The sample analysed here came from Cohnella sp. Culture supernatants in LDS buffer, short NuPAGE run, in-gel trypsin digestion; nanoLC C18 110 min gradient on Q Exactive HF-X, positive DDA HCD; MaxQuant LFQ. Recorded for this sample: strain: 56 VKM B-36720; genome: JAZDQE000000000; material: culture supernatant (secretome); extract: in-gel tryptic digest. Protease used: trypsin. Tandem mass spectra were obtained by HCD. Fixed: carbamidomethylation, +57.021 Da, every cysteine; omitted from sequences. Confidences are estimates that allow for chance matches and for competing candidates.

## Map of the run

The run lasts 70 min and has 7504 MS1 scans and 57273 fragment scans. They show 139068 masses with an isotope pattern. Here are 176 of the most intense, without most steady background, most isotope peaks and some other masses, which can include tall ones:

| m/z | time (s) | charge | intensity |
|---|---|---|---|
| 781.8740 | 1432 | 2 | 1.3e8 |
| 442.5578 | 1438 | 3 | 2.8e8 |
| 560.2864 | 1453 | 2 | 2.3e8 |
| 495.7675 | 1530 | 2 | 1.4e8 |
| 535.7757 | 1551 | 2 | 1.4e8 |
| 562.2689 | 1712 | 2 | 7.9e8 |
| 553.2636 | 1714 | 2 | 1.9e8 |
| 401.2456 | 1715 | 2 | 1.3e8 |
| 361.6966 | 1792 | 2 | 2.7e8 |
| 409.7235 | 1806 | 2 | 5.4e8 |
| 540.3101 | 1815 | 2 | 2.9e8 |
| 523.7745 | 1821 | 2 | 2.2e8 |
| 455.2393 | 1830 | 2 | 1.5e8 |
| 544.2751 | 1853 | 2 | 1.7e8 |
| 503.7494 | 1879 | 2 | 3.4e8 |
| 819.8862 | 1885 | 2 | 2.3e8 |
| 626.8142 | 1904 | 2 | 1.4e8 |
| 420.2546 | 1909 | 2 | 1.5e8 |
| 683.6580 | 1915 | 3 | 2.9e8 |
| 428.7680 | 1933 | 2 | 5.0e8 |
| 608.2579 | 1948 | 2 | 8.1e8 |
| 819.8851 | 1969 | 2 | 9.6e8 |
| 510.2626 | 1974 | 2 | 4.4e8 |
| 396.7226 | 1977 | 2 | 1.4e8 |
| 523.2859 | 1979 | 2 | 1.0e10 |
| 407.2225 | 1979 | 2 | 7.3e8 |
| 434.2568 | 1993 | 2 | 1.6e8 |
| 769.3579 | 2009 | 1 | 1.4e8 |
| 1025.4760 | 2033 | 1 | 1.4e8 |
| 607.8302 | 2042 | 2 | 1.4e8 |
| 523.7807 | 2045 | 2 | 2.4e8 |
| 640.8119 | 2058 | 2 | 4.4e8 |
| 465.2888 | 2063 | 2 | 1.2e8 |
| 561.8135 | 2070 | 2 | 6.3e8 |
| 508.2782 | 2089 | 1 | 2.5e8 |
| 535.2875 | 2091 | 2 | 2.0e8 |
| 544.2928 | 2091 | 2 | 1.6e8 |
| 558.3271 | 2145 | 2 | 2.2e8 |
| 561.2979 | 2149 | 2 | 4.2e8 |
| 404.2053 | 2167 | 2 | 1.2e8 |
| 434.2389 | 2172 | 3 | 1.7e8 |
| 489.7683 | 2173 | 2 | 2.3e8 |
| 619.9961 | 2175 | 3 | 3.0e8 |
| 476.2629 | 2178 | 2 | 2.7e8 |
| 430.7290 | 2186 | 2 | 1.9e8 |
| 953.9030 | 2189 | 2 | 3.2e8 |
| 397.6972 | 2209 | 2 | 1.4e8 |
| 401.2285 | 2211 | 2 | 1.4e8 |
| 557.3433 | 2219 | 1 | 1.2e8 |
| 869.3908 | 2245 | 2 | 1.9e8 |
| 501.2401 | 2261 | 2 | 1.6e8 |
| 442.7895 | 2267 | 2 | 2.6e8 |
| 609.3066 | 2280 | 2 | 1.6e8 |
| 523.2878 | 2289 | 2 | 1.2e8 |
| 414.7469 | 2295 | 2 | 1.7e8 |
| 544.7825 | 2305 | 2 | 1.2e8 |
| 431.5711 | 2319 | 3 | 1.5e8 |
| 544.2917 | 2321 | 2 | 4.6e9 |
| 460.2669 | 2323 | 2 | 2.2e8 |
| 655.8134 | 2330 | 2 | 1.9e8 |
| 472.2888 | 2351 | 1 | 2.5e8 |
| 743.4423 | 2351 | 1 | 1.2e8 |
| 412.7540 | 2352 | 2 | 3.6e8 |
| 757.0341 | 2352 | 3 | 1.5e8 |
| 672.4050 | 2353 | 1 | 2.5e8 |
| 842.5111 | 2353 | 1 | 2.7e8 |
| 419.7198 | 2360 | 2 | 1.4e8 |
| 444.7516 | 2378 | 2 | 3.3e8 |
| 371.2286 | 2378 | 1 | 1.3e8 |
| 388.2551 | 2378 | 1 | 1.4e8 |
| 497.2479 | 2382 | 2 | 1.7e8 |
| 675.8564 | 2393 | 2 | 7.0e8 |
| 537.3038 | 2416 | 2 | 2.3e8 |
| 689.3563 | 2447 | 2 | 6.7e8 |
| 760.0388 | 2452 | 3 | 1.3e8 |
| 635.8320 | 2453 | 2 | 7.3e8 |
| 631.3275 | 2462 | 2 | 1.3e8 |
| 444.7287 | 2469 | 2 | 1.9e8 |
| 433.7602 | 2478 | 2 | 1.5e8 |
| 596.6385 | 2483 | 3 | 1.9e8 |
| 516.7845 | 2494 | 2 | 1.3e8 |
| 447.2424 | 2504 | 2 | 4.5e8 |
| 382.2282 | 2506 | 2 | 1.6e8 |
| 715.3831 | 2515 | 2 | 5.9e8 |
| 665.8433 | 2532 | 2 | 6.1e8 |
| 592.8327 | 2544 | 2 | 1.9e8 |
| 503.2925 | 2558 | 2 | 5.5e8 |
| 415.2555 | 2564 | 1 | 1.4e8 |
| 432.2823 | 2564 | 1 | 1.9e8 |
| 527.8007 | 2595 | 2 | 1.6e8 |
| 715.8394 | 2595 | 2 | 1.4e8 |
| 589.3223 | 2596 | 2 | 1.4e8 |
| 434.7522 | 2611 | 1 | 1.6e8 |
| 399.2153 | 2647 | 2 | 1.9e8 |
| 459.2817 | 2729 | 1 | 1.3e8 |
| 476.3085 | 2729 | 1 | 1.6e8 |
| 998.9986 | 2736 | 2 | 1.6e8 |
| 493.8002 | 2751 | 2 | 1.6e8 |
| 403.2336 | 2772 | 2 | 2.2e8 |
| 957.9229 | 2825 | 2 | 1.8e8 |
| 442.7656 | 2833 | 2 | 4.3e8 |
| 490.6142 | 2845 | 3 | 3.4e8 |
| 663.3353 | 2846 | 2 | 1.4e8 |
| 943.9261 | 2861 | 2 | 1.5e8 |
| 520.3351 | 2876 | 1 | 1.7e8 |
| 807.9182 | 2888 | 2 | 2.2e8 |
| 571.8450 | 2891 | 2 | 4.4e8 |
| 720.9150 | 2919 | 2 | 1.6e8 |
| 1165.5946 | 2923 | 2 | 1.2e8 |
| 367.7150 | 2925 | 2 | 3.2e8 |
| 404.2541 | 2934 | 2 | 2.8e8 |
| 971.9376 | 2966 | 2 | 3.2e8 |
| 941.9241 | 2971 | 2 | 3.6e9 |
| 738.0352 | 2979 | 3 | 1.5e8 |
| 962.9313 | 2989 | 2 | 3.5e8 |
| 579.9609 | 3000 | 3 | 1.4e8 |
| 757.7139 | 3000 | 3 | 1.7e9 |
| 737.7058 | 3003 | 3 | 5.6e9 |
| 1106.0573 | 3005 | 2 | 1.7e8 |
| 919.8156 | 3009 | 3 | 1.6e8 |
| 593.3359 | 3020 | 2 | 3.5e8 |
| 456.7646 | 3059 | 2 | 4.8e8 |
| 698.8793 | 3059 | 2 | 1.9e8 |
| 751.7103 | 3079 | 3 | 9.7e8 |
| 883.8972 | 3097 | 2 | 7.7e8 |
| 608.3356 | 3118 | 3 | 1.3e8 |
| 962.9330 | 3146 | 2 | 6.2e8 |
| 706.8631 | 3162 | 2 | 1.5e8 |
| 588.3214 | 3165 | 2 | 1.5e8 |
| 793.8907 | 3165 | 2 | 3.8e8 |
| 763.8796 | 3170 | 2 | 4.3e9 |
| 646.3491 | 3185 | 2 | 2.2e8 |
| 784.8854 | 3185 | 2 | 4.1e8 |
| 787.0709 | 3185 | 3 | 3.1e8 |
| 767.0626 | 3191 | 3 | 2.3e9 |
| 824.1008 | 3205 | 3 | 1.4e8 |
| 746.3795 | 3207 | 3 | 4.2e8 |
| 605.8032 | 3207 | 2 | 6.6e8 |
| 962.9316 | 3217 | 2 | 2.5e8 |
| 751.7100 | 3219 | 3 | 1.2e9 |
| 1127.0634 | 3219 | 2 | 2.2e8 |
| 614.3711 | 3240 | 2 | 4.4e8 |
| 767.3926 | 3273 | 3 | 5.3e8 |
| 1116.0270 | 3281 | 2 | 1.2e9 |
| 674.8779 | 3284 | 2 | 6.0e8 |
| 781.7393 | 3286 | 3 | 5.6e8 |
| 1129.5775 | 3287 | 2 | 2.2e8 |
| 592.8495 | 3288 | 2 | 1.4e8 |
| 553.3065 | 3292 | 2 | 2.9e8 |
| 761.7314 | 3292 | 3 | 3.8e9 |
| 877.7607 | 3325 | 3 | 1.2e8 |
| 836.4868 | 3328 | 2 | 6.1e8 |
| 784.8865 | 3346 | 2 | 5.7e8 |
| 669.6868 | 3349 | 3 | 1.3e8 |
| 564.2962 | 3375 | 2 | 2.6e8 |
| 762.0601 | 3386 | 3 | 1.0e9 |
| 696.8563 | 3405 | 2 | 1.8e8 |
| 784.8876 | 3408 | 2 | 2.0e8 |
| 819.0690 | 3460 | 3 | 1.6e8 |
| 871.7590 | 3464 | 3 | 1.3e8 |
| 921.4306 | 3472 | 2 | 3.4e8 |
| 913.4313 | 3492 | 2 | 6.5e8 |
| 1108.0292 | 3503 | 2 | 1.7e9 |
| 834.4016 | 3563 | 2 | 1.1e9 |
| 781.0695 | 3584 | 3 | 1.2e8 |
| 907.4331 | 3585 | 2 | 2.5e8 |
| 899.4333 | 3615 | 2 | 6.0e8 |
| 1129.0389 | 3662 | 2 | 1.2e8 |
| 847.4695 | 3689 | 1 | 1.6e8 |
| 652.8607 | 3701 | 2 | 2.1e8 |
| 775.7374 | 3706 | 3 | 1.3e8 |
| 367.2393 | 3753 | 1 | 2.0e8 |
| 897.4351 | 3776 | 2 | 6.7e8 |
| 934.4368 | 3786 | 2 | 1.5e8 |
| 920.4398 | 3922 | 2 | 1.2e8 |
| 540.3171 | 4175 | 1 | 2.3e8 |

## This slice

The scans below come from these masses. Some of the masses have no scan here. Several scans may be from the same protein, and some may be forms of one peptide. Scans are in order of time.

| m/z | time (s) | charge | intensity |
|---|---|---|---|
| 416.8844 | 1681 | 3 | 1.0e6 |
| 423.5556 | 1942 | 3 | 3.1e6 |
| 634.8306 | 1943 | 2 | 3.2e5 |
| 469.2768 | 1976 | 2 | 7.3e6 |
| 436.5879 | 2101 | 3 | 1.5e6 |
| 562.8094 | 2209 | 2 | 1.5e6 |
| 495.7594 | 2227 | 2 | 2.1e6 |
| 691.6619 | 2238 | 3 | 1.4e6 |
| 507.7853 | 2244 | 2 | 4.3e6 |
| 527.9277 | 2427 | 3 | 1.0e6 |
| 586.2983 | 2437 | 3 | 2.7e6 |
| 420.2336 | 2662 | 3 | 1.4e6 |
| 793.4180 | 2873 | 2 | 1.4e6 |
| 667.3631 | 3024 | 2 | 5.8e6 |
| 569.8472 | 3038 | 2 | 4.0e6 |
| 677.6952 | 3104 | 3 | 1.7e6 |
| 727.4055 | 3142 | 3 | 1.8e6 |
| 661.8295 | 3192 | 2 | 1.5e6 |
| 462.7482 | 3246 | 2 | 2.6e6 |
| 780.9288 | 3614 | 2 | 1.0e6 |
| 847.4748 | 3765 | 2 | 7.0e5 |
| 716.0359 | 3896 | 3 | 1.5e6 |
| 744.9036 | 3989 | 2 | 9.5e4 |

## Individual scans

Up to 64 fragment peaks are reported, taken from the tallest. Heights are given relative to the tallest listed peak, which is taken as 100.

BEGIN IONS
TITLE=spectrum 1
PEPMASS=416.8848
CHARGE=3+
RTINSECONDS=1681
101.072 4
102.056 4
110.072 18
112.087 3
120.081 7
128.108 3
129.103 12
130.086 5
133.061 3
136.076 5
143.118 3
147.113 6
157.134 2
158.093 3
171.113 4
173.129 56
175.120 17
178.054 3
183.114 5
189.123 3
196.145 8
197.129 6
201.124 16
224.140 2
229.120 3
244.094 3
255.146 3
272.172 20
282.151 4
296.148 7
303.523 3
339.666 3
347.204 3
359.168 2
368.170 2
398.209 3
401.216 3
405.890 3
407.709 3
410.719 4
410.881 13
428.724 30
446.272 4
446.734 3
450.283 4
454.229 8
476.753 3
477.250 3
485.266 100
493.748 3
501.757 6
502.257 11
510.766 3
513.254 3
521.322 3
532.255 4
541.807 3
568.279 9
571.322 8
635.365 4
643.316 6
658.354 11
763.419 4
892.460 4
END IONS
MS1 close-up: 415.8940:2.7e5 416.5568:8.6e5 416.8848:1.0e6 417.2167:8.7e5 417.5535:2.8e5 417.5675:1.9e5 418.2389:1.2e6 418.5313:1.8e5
Shortlist:
1. LDQEQNAFKR	0.99
Source protein: Veg family protein (KB449_31130, A0ABT6TRG7, Cohnella hashimotonis)
Peak annotations: {"immonium Q": 101.072, "immonium E": 102.056, "immonium R-NH3": 112.087, "immonium F": 120.081, "y1-NH3": 158.093, "y1": 175.120, "a2": 201.124, "b2": 229.120, "precursor-H2O+++": 410.881, "y7++": 446.734, "y3": 450.283, "y8-H2O++": 501.757, "y8-NH3++": 502.257, "y8++": 510.766, "y4": 521.322, "y9++": 568.279, "y5": 635.365, "y6": 763.419, "y7": 892.460}

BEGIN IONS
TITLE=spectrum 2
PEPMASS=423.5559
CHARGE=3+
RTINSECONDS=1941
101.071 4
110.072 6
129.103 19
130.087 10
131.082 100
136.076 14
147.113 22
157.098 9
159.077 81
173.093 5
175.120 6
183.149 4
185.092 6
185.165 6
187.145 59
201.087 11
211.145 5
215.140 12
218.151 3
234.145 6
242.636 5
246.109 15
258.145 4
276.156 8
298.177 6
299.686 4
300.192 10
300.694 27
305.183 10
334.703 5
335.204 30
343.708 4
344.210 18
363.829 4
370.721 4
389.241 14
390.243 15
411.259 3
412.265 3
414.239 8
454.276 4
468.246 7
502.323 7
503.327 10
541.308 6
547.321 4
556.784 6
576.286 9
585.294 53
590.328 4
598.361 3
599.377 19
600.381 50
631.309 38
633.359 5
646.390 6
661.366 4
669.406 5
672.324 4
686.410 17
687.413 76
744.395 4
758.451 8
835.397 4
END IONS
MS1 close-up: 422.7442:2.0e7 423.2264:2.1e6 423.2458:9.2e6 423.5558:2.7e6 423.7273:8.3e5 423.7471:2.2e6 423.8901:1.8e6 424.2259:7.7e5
Shortlist:
1. VGTRLDEYTSK	0.85
2. another sequence or form	0.15
Source protein: Adenylate kinase (adk, A0ABT6TA35, Cohnella hashimotonis)
Peak annotations: {"a2": 129.103, "y1-NH3": 130.087, "immonium Y": 136.076, "y1": 147.113, "b2": 157.098, "y2": 234.145, "b3": 258.145, "y9++": 556.784, "y10-H2O++": 576.286, "y10++": 585.294}
Probably co-isolated: SASPILEK, 2+, precursor 422.74. Ions: b2 159.077, b3 246.109, y2 276.156, y3 389.241, y4 502.323, y5 599.377, y6 686.410

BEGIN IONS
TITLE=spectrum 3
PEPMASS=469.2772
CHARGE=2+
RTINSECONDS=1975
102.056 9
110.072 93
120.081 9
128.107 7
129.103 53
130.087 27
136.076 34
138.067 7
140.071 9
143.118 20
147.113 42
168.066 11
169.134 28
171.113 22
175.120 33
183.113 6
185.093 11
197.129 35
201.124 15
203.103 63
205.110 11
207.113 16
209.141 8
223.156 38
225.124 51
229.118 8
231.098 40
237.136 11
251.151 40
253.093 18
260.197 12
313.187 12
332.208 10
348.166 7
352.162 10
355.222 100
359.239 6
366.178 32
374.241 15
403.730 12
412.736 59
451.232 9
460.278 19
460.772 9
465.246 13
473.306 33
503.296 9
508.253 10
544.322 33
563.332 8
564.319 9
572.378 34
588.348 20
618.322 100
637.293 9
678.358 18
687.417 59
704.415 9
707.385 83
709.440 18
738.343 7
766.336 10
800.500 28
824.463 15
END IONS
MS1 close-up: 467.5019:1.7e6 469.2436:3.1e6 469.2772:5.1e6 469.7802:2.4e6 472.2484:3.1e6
Shortlist:
1. IDHVVNLK	0.99
Source protein: Adenylate kinase (adk, A0ABT6TA35, Cohnella hashimotonis)
Peak annotations: {"immonium H": 110.072, "y1-H2O": 129.103, "y1-NH3": 130.087, "y1": 147.113, "a2": 201.124, "b2": 229.118, "y2": 260.197, "internal VVN": 313.187, "b3-H2O": 348.166, "internal DHV": 352.162, "y6++": 355.222, "b3": 366.178, "y3": 374.241, "y7-H2O++": 403.730, "y7++": 412.736, "internal DHVV": 451.232, "precursor-H2O++": 460.278, "b4": 465.246, "y4": 473.306, "b5": 564.319, "y5": 572.378, "b6": 678.358, "y6": 709.440, "y7": 824.463}

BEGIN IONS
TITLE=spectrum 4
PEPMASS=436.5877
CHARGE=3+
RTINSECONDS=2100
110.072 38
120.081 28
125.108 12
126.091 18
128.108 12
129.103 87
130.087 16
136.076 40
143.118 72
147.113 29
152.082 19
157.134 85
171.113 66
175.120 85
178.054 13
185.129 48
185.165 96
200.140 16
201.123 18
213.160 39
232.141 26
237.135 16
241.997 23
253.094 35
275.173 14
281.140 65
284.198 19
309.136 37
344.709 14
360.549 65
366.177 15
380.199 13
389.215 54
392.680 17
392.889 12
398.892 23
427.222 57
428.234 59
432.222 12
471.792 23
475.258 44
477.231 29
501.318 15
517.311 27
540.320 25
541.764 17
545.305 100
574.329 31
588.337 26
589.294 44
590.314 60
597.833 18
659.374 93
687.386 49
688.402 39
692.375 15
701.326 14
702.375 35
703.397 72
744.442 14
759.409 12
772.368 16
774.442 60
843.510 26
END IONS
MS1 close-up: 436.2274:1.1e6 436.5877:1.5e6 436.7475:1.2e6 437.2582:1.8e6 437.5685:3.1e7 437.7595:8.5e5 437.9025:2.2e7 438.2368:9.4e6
Against scan 3, the neutral mass is about 370.20 Da heavier. Shared peaks include that scan's b3. Shifted by that mass, divided by the ion's charge: that scan's y1 to 517.311 (y4 here), y3 to 744.442 (y6 here), y4 to 843.510 (y7 here), y6++ to 540.320 (y9++ here), y7++ to 597.833 (y10++ here).
Shortlist:
1. IDHVVNLKVDR	0.90
Source protein: Adenylate kinase (adk, A0ABT6TA35, Cohnella hashimotonis)
Peak annotations: {"immonium H": 110.072, "y1": 175.120, "a2": 201.123, "y9+++": 360.549, "b3": 366.177, "y3": 389.215, "y10+++": 398.892, "y8++": 471.792, "y4": 517.311, "y9++": 540.320, "y10++": 597.833, "y6": 744.442, "y7": 843.510}

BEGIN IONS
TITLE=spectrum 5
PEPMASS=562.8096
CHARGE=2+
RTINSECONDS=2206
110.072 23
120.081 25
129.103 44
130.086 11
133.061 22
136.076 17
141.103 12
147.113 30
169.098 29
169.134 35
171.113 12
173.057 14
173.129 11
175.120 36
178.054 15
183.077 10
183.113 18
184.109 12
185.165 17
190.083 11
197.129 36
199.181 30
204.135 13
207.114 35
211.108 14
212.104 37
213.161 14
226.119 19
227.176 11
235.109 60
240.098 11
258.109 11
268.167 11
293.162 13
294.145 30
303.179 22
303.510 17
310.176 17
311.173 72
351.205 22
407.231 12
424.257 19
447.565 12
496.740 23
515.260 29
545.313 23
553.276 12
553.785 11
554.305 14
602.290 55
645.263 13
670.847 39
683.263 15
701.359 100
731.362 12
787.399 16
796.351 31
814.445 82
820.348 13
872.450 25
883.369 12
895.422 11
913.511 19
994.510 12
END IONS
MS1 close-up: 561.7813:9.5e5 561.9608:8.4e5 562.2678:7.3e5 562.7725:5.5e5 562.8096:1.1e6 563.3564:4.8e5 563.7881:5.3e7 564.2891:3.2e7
Shortlist:
1. NPVIVSPDAGR	0.99
Source protein: Ribose-phosphate pyrophosphokinase (prs, A0ABT6TR82, Cohnella hashimotonis)
Peak annotations: {"y1": 175.120, "a2": 184.109, "b2": 212.104, "b3-H2O": 293.162, "b3-NH3": 294.145, "y3": 303.179, "b3": 311.173, "b4-NH3": 407.231, "b4": 424.257, "y5": 515.260, "y6": 602.290, "y7": 701.359, "y8": 814.445, "y9": 913.511}

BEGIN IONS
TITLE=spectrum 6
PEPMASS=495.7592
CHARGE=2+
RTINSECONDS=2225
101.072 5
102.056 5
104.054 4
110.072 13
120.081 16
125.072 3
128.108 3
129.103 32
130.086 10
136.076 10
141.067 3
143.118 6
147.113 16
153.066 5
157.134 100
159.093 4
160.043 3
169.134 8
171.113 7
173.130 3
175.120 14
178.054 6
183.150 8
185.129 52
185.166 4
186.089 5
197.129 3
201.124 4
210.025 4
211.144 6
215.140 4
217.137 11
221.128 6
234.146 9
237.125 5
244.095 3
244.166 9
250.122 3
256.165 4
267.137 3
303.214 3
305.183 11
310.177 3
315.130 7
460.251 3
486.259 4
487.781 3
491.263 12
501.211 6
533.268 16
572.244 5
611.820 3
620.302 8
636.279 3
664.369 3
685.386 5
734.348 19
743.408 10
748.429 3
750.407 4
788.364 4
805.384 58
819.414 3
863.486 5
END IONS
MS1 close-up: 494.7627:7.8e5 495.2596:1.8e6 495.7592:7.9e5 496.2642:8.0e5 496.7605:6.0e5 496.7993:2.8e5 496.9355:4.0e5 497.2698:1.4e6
Shortlist:
1. ALANEWASK picked at isotope +1	0.99
Source protein: 2-dehydro-3-deoxy-D-gluconate 5-dehydrogenase KduD (kduD, A0ABT6TMA7, Cohnella hashimotonis)
Peak annotations: {"immonium E": 102.056, "y1-H2O": 129.103, "y1-NH3": 130.086, "y1": 147.113, "a2": 157.134, "immonium W": 159.093, "b2": 185.129, "internal AN": 186.089, "y2": 234.146, "internal NE": 244.095, "b3": 256.165, "y3": 305.183, "internal ANE": 315.130, "y4": 491.263, "internal ANEW": 501.211, "y5": 620.302, "y6": 734.348, "y7-NH3": 788.364, "y7": 805.384}

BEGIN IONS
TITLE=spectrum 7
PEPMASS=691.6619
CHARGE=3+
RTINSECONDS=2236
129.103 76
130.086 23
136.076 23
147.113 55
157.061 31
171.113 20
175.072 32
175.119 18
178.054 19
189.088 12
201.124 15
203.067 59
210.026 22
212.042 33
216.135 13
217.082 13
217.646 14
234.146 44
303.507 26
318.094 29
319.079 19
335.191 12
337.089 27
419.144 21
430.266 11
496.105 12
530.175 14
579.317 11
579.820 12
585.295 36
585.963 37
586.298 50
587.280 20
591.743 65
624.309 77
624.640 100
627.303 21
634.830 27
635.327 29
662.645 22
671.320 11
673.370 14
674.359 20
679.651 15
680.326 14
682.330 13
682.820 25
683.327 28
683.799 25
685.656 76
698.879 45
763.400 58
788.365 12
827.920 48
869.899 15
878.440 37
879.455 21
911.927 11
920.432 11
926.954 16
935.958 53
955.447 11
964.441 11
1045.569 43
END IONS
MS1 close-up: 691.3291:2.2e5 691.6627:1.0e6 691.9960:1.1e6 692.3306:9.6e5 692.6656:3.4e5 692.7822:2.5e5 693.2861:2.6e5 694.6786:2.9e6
Compared with scan 2, this peptide measures about 804.32 Da heavier. The peaks in common include scan 2's y1, y2 and y10++.
Shortlist:
1. SDDTEEKVGTRLDEYTSK	0.99
Source protein: Adenylate kinase (adk, A0ABT6TA35, Cohnella hashimotonis)
Peak annotations: {"y1-H2O": 129.103, "y1-NH3": 130.086, "immonium Y": 136.076, "y1": 147.113, "a2": 175.072, "internal TS": 189.088, "b2": 203.067, "y2-H2O": 216.135, "internal DT": 217.082, "y2": 234.146, "b3": 318.094, "y3": 335.191, "b4": 419.144, "b5-H2O": 530.175, "y10++": 585.295, "y15+++": 585.963, "y15+++ iso1": 586.298, "y16+++": 624.309, "y16+++ iso1": 624.640, "y5": 627.303, "y11++": 634.830, "y11++ iso1": 635.327, "precursor-H2O+++": 685.656, "y12++": 698.879, "y13++": 763.400, "b14++": 788.365, "y14++": 827.920, "b15++": 869.899, "y15++": 878.440, "y16-H2O++": 926.954, "y16++": 935.958}

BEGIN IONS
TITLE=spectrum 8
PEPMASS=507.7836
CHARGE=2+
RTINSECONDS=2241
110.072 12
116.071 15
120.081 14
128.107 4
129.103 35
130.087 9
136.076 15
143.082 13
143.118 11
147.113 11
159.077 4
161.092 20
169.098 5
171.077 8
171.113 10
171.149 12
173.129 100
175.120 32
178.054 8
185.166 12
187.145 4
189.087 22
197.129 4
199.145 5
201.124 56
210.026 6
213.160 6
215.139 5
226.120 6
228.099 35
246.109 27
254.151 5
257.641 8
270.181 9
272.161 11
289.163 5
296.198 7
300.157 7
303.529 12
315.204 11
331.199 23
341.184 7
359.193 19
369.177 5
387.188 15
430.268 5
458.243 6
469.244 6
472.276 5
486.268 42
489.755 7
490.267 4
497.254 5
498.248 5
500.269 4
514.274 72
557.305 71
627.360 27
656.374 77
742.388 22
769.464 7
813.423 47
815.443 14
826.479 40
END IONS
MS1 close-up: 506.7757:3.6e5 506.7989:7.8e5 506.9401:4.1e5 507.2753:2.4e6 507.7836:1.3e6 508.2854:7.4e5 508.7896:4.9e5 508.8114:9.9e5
Shortlist:
1. STGLVAPVDR	0.99
Source protein: 3-isopropylmalate dehydratase small subunit (leuD, A0ABT6TFF3, Cohnella hashimotonis)
Peak annotations: {"a2": 161.092, "b2-H2O": 171.077, "y1": 175.120, "b2": 189.087, "b3-H2O": 228.099, "b3": 246.109, "internal TGL-H2O": 254.151, "internal GLV": 270.181, "internal TGL": 272.161, "a4": 331.199, "b4-H2O": 341.184, "b4": 359.193, "y4-NH3": 469.244, "y4": 486.268, "y5": 557.305, "y6": 656.374, "y7": 769.464, "y8": 826.479}

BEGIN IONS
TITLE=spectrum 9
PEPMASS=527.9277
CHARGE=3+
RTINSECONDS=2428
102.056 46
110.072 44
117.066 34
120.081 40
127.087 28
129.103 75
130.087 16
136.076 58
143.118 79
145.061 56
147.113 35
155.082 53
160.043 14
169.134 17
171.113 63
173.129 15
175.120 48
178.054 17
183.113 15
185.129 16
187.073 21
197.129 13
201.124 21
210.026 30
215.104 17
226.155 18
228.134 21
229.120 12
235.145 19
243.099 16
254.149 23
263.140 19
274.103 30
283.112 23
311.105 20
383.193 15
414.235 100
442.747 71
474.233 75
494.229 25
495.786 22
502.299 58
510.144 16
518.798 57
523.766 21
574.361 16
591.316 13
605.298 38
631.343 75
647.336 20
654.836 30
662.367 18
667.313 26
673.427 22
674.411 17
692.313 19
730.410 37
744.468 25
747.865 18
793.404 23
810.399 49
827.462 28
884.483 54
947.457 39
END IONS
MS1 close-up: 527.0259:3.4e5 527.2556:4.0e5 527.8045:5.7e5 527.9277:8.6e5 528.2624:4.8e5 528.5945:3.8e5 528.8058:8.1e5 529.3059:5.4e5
Shortlist:
1. SGEVYVHYEETIR	0.99
Source protein: Ribose-phosphate pyrophosphokinase (prs, A0ABT6TR82, Cohnella hashimotonis)
Peak annotations: {"immonium E": 102.056, "immonium H": 110.072, "a2": 117.066, "immonium Y": 136.076, "b2": 145.061, "y1": 175.120, "b3": 274.103, "y7++": 474.233, "y8++": 523.766, "y9++": 605.298, "y5": 647.336, "y10++": 654.836, "y12++": 747.865, "y6": 810.399, "y7": 947.457}

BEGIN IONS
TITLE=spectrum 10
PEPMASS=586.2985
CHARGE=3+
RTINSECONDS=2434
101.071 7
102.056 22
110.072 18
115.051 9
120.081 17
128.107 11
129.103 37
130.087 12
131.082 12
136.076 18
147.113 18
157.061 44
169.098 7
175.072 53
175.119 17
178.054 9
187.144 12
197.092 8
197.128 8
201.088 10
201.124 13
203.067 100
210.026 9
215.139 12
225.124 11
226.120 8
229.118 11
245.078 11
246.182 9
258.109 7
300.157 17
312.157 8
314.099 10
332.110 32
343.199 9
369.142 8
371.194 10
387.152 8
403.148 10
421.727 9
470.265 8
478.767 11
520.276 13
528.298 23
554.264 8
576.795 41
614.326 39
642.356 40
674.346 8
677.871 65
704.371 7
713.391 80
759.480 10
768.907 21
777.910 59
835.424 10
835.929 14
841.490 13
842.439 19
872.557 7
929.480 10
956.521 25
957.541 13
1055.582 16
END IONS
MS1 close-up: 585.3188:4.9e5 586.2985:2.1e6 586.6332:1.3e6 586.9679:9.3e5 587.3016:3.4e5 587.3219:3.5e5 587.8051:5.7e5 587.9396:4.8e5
Shortlist:
1. SDEGAEIVDKVGSSHVK	0.95
2. SDEAGEIVDKVGSSHVK	0.05
The order of two neighbouring residues is in doubt.
Source protein: TIM barrel protein (KB449_07185, A0ABT6TFX6, Cohnella hashimotonis)
Peak annotations (top candidate): {"immonium E": 102.056, "immonium H": 110.072, "y1-H2O": 129.103, "y1-NH3": 130.087, "y1": 147.113, "a2": 175.072, "internal AE": 201.088, "b2": 203.067, "internal DE": 245.078, "y2": 246.182, "internal EGA": 258.109, "b3-H2O": 314.099, "b3": 332.110, "internal VDK": 343.199, "internal GAEI": 371.194, "internal EGAE": 387.152, "y9++": 478.767, "y10++": 528.298, "y6": 614.326, "y7": 713.391, "y15-H2O++": 768.907, "y15++": 777.910, "y16++": 835.424, "y16++ iso1": 835.929, "y8": 841.490, "y9": 956.521, "y10": 1055.582}

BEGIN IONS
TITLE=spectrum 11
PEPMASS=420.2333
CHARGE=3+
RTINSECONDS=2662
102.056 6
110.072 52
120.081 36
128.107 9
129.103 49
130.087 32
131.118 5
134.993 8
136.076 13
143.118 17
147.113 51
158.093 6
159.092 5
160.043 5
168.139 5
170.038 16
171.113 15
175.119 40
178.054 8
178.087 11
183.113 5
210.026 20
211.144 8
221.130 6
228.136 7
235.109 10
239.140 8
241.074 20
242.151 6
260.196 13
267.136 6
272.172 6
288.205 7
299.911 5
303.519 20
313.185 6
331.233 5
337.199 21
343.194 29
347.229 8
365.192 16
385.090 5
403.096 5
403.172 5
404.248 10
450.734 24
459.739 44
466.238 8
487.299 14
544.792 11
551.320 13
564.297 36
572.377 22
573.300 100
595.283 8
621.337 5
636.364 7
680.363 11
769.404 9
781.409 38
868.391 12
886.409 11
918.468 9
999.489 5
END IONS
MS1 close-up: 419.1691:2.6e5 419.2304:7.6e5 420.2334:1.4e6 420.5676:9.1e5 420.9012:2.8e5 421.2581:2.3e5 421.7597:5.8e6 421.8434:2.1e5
Shortlist:
1. LGGLHTEFGSLK	0.99
Source protein: DNA replication initiation control protein YabA (KB449_31180, A0ABT6TUJ1, Cohnella hashimotonis)
Peak annotations: {"immonium E": 102.056, "immonium H": 110.072, "immonium F": 120.081, "y1-H2O": 129.103, "y1-NH3": 130.087, "a2": 143.118, "y1": 147.113, "b2": 171.113, "b3": 228.136, "y2": 260.196, "y3": 347.229, "internal GGLH": 365.192, "y4": 404.248, "y8-H2O++": 450.734, "y8++": 459.739, "y10++": 544.792, "y5": 551.320, "y11-H2O++": 564.297, "y11++": 573.300, "y6": 680.363, "y7": 781.409, "y8": 918.468, "b10": 999.489}

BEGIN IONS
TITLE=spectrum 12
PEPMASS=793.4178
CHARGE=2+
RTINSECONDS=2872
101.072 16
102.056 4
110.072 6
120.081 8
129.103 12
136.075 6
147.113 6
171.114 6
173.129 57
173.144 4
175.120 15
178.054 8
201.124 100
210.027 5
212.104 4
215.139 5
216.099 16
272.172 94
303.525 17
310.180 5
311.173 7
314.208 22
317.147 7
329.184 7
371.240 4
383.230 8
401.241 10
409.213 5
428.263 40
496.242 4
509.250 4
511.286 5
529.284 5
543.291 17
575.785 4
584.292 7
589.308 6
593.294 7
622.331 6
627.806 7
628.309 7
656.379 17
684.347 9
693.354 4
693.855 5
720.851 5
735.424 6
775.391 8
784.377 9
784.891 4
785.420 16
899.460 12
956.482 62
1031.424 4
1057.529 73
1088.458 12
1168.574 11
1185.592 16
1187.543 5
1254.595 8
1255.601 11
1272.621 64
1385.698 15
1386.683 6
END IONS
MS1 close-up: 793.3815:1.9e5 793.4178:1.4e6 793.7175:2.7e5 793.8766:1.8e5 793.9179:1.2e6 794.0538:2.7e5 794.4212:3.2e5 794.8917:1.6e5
Shortlist:
1. SIISQTGNELDGVPR	0.99
Source protein: TIM barrel protein (KB449_07185, A0ABT6TFX6, Cohnella hashimotonis)
Peak annotations: {"immonium Q": 101.072, "immonium E": 102.056, "a2": 173.129, "y1": 175.120, "b2": 201.124, "internal SQ": 216.099, "y2": 272.172, "internal ISQ-H2O": 311.173, "b3": 314.208, "internal SQT": 317.147, "internal ISQ": 329.184, "y3": 371.240, "b4-H2O": 383.230, "b4": 401.241, "y4": 428.263, "b5-H2O": 511.286, "y5": 543.291, "y11-H2O++": 584.292, "y11++": 593.294, "y12-H2O++": 627.806, "y12-H2O++ iso1": 628.309, "y6": 656.379, "y13-H2O++": 684.347, "y13++": 693.354, "y13++ iso1": 693.855, "b8-NH3": 784.377, "y7": 785.420, "y8": 899.460, "y9": 956.482, "y10": 1057.529, "y11-NH3": 1168.574, "y11": 1185.592, "y12-NH3": 1255.601, "y12": 1272.621, "y13": 1385.698}

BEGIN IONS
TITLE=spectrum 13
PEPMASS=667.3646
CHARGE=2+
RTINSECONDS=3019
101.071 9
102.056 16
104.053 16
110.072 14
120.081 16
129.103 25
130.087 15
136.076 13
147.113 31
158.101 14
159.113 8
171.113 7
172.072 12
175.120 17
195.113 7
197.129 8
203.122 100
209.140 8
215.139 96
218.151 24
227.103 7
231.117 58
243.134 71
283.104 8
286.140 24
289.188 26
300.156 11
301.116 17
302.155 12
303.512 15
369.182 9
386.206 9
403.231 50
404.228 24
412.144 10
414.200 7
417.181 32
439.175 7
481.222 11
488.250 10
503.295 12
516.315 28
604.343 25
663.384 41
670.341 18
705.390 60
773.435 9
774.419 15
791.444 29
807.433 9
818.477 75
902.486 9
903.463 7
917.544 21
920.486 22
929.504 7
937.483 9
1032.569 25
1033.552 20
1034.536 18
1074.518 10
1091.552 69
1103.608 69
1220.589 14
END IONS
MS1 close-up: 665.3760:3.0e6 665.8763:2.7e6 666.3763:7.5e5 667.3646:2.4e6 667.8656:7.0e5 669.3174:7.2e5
Shortlist:
1. MVADVLTTVGATR	0.99
Source protein: Ribose-phosphate pyrophosphokinase (prs, A0ABT6TR82, Cohnella hashimotonis)
Peak annotations: {"immonium M": 104.053, "y1": 175.120, "a2": 203.122, "b2": 231.117, "internal VAD": 286.140, "b3": 302.155, "y4": 404.228, "b4": 417.181, "y5": 503.295, "y6": 604.343, "y7": 705.390, "y8": 818.477, "y9": 917.544, "y10": 1032.569, "y11": 1103.608}

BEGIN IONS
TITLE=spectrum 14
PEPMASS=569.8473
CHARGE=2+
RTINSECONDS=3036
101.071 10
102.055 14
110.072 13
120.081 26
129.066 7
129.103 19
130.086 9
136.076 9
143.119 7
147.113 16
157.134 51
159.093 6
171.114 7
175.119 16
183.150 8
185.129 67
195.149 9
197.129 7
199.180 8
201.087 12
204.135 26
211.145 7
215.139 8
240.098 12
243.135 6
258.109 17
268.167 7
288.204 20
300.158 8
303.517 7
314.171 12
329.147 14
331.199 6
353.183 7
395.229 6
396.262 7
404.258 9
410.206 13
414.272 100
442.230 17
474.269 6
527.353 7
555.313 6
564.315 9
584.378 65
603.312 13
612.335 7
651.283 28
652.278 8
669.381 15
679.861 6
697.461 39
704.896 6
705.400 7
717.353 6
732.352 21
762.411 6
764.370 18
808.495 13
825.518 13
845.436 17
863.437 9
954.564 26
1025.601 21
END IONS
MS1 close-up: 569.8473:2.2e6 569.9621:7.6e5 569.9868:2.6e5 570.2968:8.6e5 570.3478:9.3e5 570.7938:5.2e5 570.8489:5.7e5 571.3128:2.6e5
Shortlist:
1. IAEQLGLPLGK	0.99
Source protein: Ribose-phosphate pyrophosphokinase (prs, A0ABT6TR82, Cohnella hashimotonis)
Peak annotations: {"immonium Q": 101.071, "immonium E": 102.055, "y1-H2O": 129.103, "y1-NH3": 130.086, "internal LG-CO": 143.119, "y1": 147.113, "a2": 157.134, "internal LG": 171.114, "internal LP-CO": 183.150, "b2": 185.129, "internal AE": 201.087, "y2": 204.135, "internal LP": 211.145, "internal EQ-H2O": 240.098, "internal EQ": 258.109, "internal GLP": 268.167, "b3": 314.171, "internal AEQ": 329.147, "y4-H2O": 396.262, "y4": 414.272, "b4": 442.230, "y5": 527.353, "b5": 555.313, "y6": 584.378, "b6": 612.335, "y7": 697.461, "y8-NH3": 808.495, "y8": 825.518, "y9": 954.564, "y10": 1025.601}

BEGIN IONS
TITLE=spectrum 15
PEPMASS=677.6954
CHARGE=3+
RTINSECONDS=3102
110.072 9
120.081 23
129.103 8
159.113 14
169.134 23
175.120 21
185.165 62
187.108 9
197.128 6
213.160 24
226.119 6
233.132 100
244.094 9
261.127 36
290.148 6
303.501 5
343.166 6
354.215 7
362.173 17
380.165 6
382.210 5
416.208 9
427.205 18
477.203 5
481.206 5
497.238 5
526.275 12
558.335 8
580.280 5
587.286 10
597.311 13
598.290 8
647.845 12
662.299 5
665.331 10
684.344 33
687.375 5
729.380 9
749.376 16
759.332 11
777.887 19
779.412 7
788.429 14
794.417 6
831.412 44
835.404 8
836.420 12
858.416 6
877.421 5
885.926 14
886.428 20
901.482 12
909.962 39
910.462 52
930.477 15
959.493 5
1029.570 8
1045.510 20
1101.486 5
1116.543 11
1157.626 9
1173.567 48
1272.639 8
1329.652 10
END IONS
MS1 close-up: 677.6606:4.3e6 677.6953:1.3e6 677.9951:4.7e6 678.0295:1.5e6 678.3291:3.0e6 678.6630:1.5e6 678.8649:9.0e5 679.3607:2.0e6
Shortlist:
1. LVFDVYHQQITEGNVIR	0.99
Source protein: TIM barrel protein (KB449_07185, A0ABT6TFX6, Cohnella hashimotonis)
Peak annotations: {"immonium H": 110.072, "immonium F": 120.081, "y1": 175.120, "a2": 185.165, "b2": 213.160, "internal VFD": 362.173, "y5": 558.335, "y11++": 647.845, "y6": 687.375, "y12++": 729.380, "y7": 788.429, "y14++": 836.420, "y15++": 909.962, "y15++ iso1": 910.462, "y16++": 959.493, "y9": 1029.570, "y10": 1157.626}

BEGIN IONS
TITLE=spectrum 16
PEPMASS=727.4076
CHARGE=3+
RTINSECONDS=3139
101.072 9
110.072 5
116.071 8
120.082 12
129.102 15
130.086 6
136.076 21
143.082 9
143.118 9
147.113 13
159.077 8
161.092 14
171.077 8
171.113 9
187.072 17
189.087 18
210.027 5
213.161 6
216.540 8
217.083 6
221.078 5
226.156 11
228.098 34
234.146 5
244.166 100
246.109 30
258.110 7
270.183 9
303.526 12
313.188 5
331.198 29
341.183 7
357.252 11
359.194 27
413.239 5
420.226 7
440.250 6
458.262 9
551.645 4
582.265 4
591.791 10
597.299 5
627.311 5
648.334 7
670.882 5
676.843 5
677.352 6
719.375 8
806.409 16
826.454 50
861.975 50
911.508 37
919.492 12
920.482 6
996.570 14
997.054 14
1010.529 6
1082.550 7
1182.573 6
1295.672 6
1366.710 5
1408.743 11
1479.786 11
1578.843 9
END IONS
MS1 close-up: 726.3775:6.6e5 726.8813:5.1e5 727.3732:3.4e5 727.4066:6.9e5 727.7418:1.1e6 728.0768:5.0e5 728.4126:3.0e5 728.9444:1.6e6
Compared with scan 8, this peptide measures about 1165.65 Da heavier. Recurring here: that scan's b2, b3 and b4.
Shortlist:
1. STGLVAPVDRVNVDTDAIIPK	0.90
Source protein: 3-isopropylmalate dehydratase small subunit (leuD, A0ABT6TFF3, Cohnella hashimotonis)
Peak annotations: {"y1-H2O": 129.102, "y1-NH3": 130.086, "internal GL-CO": 143.118, "y1": 147.113, "internal TG": 159.077, "a2": 161.092, "b2-H2O": 171.077, "internal GL": 171.113, "internal DA": 187.072, "b2": 189.087, "internal LV": 213.161, "internal DT": 217.083, "y2-H2O": 226.156, "b3-H2O": 228.098, "y2": 244.166, "b3": 246.109, "internal GLV": 270.183, "internal VNV": 313.188, "a4": 331.198, "b4-H2O": 341.183, "y3": 357.252, "b4": 359.194, "internal DAII": 413.239, "b5-H2O": 440.250, "b5": 458.262, "y12++": 670.882, "y15++": 826.454, "y16++": 861.975, "y17++": 911.508, "y19++": 996.570}

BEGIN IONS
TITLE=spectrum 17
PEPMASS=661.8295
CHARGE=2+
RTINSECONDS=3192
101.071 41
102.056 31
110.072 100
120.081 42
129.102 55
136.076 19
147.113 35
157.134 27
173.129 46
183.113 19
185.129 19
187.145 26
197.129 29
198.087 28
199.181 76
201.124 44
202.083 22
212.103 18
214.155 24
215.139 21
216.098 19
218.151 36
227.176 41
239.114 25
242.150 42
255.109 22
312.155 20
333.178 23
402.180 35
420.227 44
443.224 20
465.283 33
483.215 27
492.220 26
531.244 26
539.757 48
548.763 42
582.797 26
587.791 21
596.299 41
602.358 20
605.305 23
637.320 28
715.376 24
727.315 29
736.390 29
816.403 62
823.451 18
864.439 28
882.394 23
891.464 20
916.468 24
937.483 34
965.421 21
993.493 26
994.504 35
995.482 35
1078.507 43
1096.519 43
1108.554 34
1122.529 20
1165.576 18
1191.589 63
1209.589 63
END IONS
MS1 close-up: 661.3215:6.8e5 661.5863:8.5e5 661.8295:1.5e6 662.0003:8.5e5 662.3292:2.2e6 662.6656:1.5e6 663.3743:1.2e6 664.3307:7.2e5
Shortlist:
1. LSEEQVDDLFK	0.99
Source protein: 3-isopropylmalate dehydratase small subunit (leuD, A0ABT6TFF3, Cohnella hashimotonis)
Peak annotations: {"immonium Q": 101.071, "immonium E": 102.056, "immonium F": 120.081, "y1-H2O": 129.102, "y1": 147.113, "a2": 173.129, "b2-H2O": 183.113, "b2": 201.124, "b3-H2O": 312.155, "y5": 637.320, "y6": 736.390, "y7": 864.439, "y8": 993.493, "y9": 1122.529}

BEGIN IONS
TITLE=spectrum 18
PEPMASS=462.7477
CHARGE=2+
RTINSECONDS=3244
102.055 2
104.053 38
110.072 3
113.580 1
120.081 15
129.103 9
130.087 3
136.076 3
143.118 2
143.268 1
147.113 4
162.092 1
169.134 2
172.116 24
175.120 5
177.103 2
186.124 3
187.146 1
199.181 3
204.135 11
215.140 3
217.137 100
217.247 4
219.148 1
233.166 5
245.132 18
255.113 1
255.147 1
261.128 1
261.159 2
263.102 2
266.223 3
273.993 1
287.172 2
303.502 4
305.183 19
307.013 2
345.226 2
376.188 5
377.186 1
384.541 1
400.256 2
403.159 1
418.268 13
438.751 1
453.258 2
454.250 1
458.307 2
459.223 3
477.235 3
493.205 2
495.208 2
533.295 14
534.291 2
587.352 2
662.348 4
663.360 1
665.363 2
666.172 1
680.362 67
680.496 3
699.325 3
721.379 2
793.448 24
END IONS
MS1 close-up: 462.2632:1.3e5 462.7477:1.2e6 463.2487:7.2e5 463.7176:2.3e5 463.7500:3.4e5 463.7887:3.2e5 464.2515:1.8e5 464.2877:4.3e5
Shortlist:
1. MLFDLTGK	0.99
Source protein: 2-dehydro-3-deoxy-D-gluconate 5-dehydrogenase KduD (kduD, A0ABT6TMA7, Cohnella hashimotonis)
Peak annotations: {"immonium M": 104.053, "immonium F": 120.081, "y1-H2O": 129.103, "y1-NH3": 130.087, "y1": 147.113, "y2-H2O": 186.124, "internal LT-CO": 187.146, "y2": 204.135, "internal LT": 215.140, "a2": 217.137, "internal LF-CO": 233.166, "b2": 245.132, "internal LF": 261.159, "internal FD": 263.102, "y3-H2O": 287.172, "y3": 305.183, "internal LFD": 376.188, "y4-H2O": 400.256, "y4": 418.268, "internal FDLT": 477.235, "y5": 533.295, "y6-H2O": 662.348, "y6": 680.362, "y7": 793.448}

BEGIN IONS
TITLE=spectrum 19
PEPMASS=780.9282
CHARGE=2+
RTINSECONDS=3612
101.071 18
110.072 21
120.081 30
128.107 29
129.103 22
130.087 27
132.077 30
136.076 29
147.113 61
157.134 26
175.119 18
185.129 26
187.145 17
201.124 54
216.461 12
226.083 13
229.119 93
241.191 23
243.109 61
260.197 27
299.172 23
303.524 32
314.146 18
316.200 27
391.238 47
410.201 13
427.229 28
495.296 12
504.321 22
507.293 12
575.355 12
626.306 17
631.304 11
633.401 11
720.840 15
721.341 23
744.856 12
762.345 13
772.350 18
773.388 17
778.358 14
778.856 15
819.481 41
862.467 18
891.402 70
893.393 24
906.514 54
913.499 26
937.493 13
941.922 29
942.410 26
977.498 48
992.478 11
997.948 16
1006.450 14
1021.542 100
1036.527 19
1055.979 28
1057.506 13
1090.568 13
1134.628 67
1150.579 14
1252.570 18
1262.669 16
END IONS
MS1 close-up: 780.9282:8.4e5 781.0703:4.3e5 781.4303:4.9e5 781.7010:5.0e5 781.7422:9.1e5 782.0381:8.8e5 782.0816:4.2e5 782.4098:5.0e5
Shortlist:
1. LANQLDSPFAIMIK	0.99
Source protein: Ribose-phosphate pyrophosphokinase (prs, A0ABT6TR82, Cohnella hashimotonis)
Peak annotations: {"immonium Q": 101.071, "immonium F": 120.081, "y1-H2O": 129.103, "y1-NH3": 130.087, "y1": 147.113, "a2": 157.134, "b2": 185.129, "y2": 260.197, "b3": 299.172, "internal ANQ": 314.146, "y3": 391.238, "b4-NH3": 410.201, "b4": 427.229, "y4": 504.321, "y5": 575.355, "y7": 819.481, "y8": 906.514, "y9": 1021.542, "y10": 1134.628}

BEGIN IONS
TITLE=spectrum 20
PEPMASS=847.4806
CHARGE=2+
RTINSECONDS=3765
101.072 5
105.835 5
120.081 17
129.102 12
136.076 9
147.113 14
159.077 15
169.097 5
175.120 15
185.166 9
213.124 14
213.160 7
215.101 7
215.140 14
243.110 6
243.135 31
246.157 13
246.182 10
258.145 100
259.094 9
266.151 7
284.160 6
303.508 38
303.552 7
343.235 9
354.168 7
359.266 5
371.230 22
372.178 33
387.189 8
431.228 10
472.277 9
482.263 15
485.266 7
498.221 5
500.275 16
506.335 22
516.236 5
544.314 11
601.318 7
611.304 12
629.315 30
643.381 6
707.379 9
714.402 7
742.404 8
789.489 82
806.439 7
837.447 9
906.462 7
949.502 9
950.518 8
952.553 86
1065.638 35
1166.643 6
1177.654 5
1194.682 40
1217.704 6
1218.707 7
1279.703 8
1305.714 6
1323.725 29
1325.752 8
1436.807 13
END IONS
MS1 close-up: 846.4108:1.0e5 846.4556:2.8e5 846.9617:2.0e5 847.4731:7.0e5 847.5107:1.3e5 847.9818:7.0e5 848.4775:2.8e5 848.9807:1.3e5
Shortlist:
1. TGVLEEIYPSVFIVK	0.99
Source protein: Veg family protein (KB449_31130, A0ABT6TRG7, Cohnella hashimotonis)
Peak annotations: {"immonium F": 120.081, "y1-H2O": 129.102, "immonium Y": 136.076, "y1": 147.113, "b2": 159.077, "internal VL-CO": 185.166, "internal VL": 213.160, "internal LE-CO": 215.140, "internal LE": 243.135, "y2": 246.182, "b3": 258.145, "internal EE": 259.094, "internal PSV-H2O": 266.151, "internal PSV": 284.160, "a4": 343.235, "internal LEE-H2O": 354.168, "y3": 359.266, "b4": 371.230, "internal LEE": 372.178, "internal PSVF": 431.228, "a5": 472.277, "b5-H2O": 482.263, "internal LEEI": 485.266, "b5": 500.275, "y4": 506.335, "internal PSVFI": 544.314, "a6": 601.318, "b6-H2O": 611.304, "b6": 629.315, "internal PSVFIV": 643.381, "a7": 714.402, "b7": 742.404, "y7": 789.489, "y8": 952.553, "y9": 1065.638, "y10-NH3": 1177.654, "y10": 1194.682, "y11-H2O": 1305.714, "y11": 1323.725, "y12": 1436.807}

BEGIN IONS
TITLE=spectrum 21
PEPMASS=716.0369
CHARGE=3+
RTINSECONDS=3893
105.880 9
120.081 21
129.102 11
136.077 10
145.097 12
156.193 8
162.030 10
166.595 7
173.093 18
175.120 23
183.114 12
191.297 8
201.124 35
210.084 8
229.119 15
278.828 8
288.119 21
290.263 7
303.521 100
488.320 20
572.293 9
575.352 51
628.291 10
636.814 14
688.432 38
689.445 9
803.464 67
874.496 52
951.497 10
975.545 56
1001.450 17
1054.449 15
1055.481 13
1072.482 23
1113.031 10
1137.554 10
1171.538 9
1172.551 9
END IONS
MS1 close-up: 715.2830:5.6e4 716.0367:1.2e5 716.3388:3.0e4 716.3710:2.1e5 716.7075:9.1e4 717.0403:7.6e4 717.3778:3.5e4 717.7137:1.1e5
Shortlist:
1. EVDGEKDIDAVTADISSLLR	0.99
Source protein: Adenylate kinase (adk, A0ABT6TA35, Cohnella hashimotonis)
Peak annotations: {"internal TA-CO": 145.097, "internal TA": 173.093, "y1": 175.120, "a2": 201.124, "b2": 229.119, "internal TAD": 288.119, "y4": 488.320, "y5": 575.352, "b12-NH3++": 628.291, "b12++": 636.814, "y6": 688.432, "y7": 803.464, "y8": 874.496, "y9": 975.545, "b9": 1001.450, "b10": 1072.482, "b11": 1171.538, "b11 iso1": 1172.551}

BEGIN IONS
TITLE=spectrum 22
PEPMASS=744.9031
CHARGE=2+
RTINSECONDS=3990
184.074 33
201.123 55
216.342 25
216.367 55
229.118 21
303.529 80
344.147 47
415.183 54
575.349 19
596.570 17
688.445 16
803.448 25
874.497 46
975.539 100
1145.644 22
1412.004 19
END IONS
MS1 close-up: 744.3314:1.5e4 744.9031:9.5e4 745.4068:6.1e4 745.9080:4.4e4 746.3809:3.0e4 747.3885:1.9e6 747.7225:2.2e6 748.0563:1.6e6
Compared with scan 21, the neutral mass is about 657.30 Da lighter. The peaks in common include that scan's y5, y6, y7, y8 and y9. Moved by the same mass: that scan's b9 to 344.147 (b3 here), b10 to 415.183 (b4 here).
Shortlist:
1. DIDAVTADISSLLR	0.99
Source protein: Adenylate kinase (adk, A0ABT6TA35, Cohnella hashimotonis)
Peak annotations: {"a2": 201.123, "b2": 229.118, "b3": 344.147, "b4": 415.183, "y5": 575.349, "y6": 688.445, "y7": 803.448, "y8": 874.497, "y9": 975.539, "y11": 1145.644}

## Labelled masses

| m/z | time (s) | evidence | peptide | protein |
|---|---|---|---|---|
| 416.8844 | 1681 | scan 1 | LDQEQNAFKR | Veg family protein (A0ABT6TRG7) |
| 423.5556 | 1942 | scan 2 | VGTRLDEYTSK | adk |
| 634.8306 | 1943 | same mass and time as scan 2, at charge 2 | VGTRLDEYTSK | adk |
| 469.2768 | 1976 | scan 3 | IDHVVNLK | adk |
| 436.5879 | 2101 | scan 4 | IDHVVNLKVDR | adk |
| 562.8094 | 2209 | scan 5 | NPVIVSPDAGR | prs |
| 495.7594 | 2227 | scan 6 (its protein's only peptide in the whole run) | ALANEWASK picked at isotope +1 | kduD (rests on one peptide) |
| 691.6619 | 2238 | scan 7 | SDDTEEKVGTRLDEYTSK | adk |
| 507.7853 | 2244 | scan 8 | STGLVAPVDR | leuD |
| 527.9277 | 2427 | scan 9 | SGEVYVHYEETIR | prs |
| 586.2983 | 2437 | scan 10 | SDEGAEIVDKVGSSHVK | TIM barrel protein (A0ABT6TFX6) |
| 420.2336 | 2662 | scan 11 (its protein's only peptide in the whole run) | LGGLHTEFGSLK | DNA replication initiation control protein YabA (A0ABT6TUJ1) (rests on one peptide) |
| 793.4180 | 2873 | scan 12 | SIISQTGNELDGVPR | TIM barrel protein (A0ABT6TFX6) |
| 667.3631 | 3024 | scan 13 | MVADVLTTVGATR | prs |
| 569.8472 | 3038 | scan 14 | IAEQLGLPLGK | prs |
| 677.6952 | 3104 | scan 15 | LVFDVYHQQITEGNVIR | TIM barrel protein (A0ABT6TFX6) |
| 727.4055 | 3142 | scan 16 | STGLVAPVDRVNVDTDAIIPK | leuD |
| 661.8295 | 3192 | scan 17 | LSEEQVDDLFK | leuD |
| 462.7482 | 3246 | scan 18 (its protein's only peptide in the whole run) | MLFDLTGK | kduD (rests on one peptide) |
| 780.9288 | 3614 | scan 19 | LANQLDSPFAIMIK | prs |
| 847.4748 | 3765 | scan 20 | TGVLEEIYPSVFIVK | Veg family protein (A0ABT6TRG7) |
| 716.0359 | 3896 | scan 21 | EVDGEKDIDAVTADISSLLR | adk |
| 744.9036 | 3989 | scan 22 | DIDAVTADISSLLR | adk |

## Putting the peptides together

- Scans 1 and 20: 2 peptides of Veg family protein (KB449_31130, A0ABT6TRG7, Cohnella hashimotonis). These scans cover residues 36-60 of its 90 residues.
- Scans 2, 3, 4, 7, 21 and 22: 6 peptides of Adenylate kinase (adk, A0ABT6TA35, Cohnella hashimotonis). These scans cover residues 107-117, 161-178 and 194-213 of its 214 residues.
- Scans 5, 9, 13, 14 and 19: 5 peptides of Ribose-phosphate pyrophosphokinase (prs, A0ABT6TR82, Cohnella hashimotonis). These scans cover residues 21-31, 39-51, 113-125, 164-174 and 181-194 of its 316 residues.
- Scans 6 and 18: 2 peptides of 2-dehydro-3-deoxy-D-gluconate 5-dehydrogenase KduD (kduD, A0ABT6TMA7, Cohnella hashimotonis). These scans cover residues 1-8 and 167-175 of its 249 residues.
- Scans 8, 16 and 17: 3 peptides of 3-isopropylmalate dehydratase small subunit (leuD, A0ABT6TFF3, Cohnella hashimotonis). These scans cover residues 7-27 and 121-131 of its 202 residues.
- Scans 10, 12 and 15: 3 peptides of TIM barrel protein (KB449_07185, A0ABT6TFX6, Cohnella hashimotonis). These scans cover residues 92-106 and 150-183 of its 255 residues.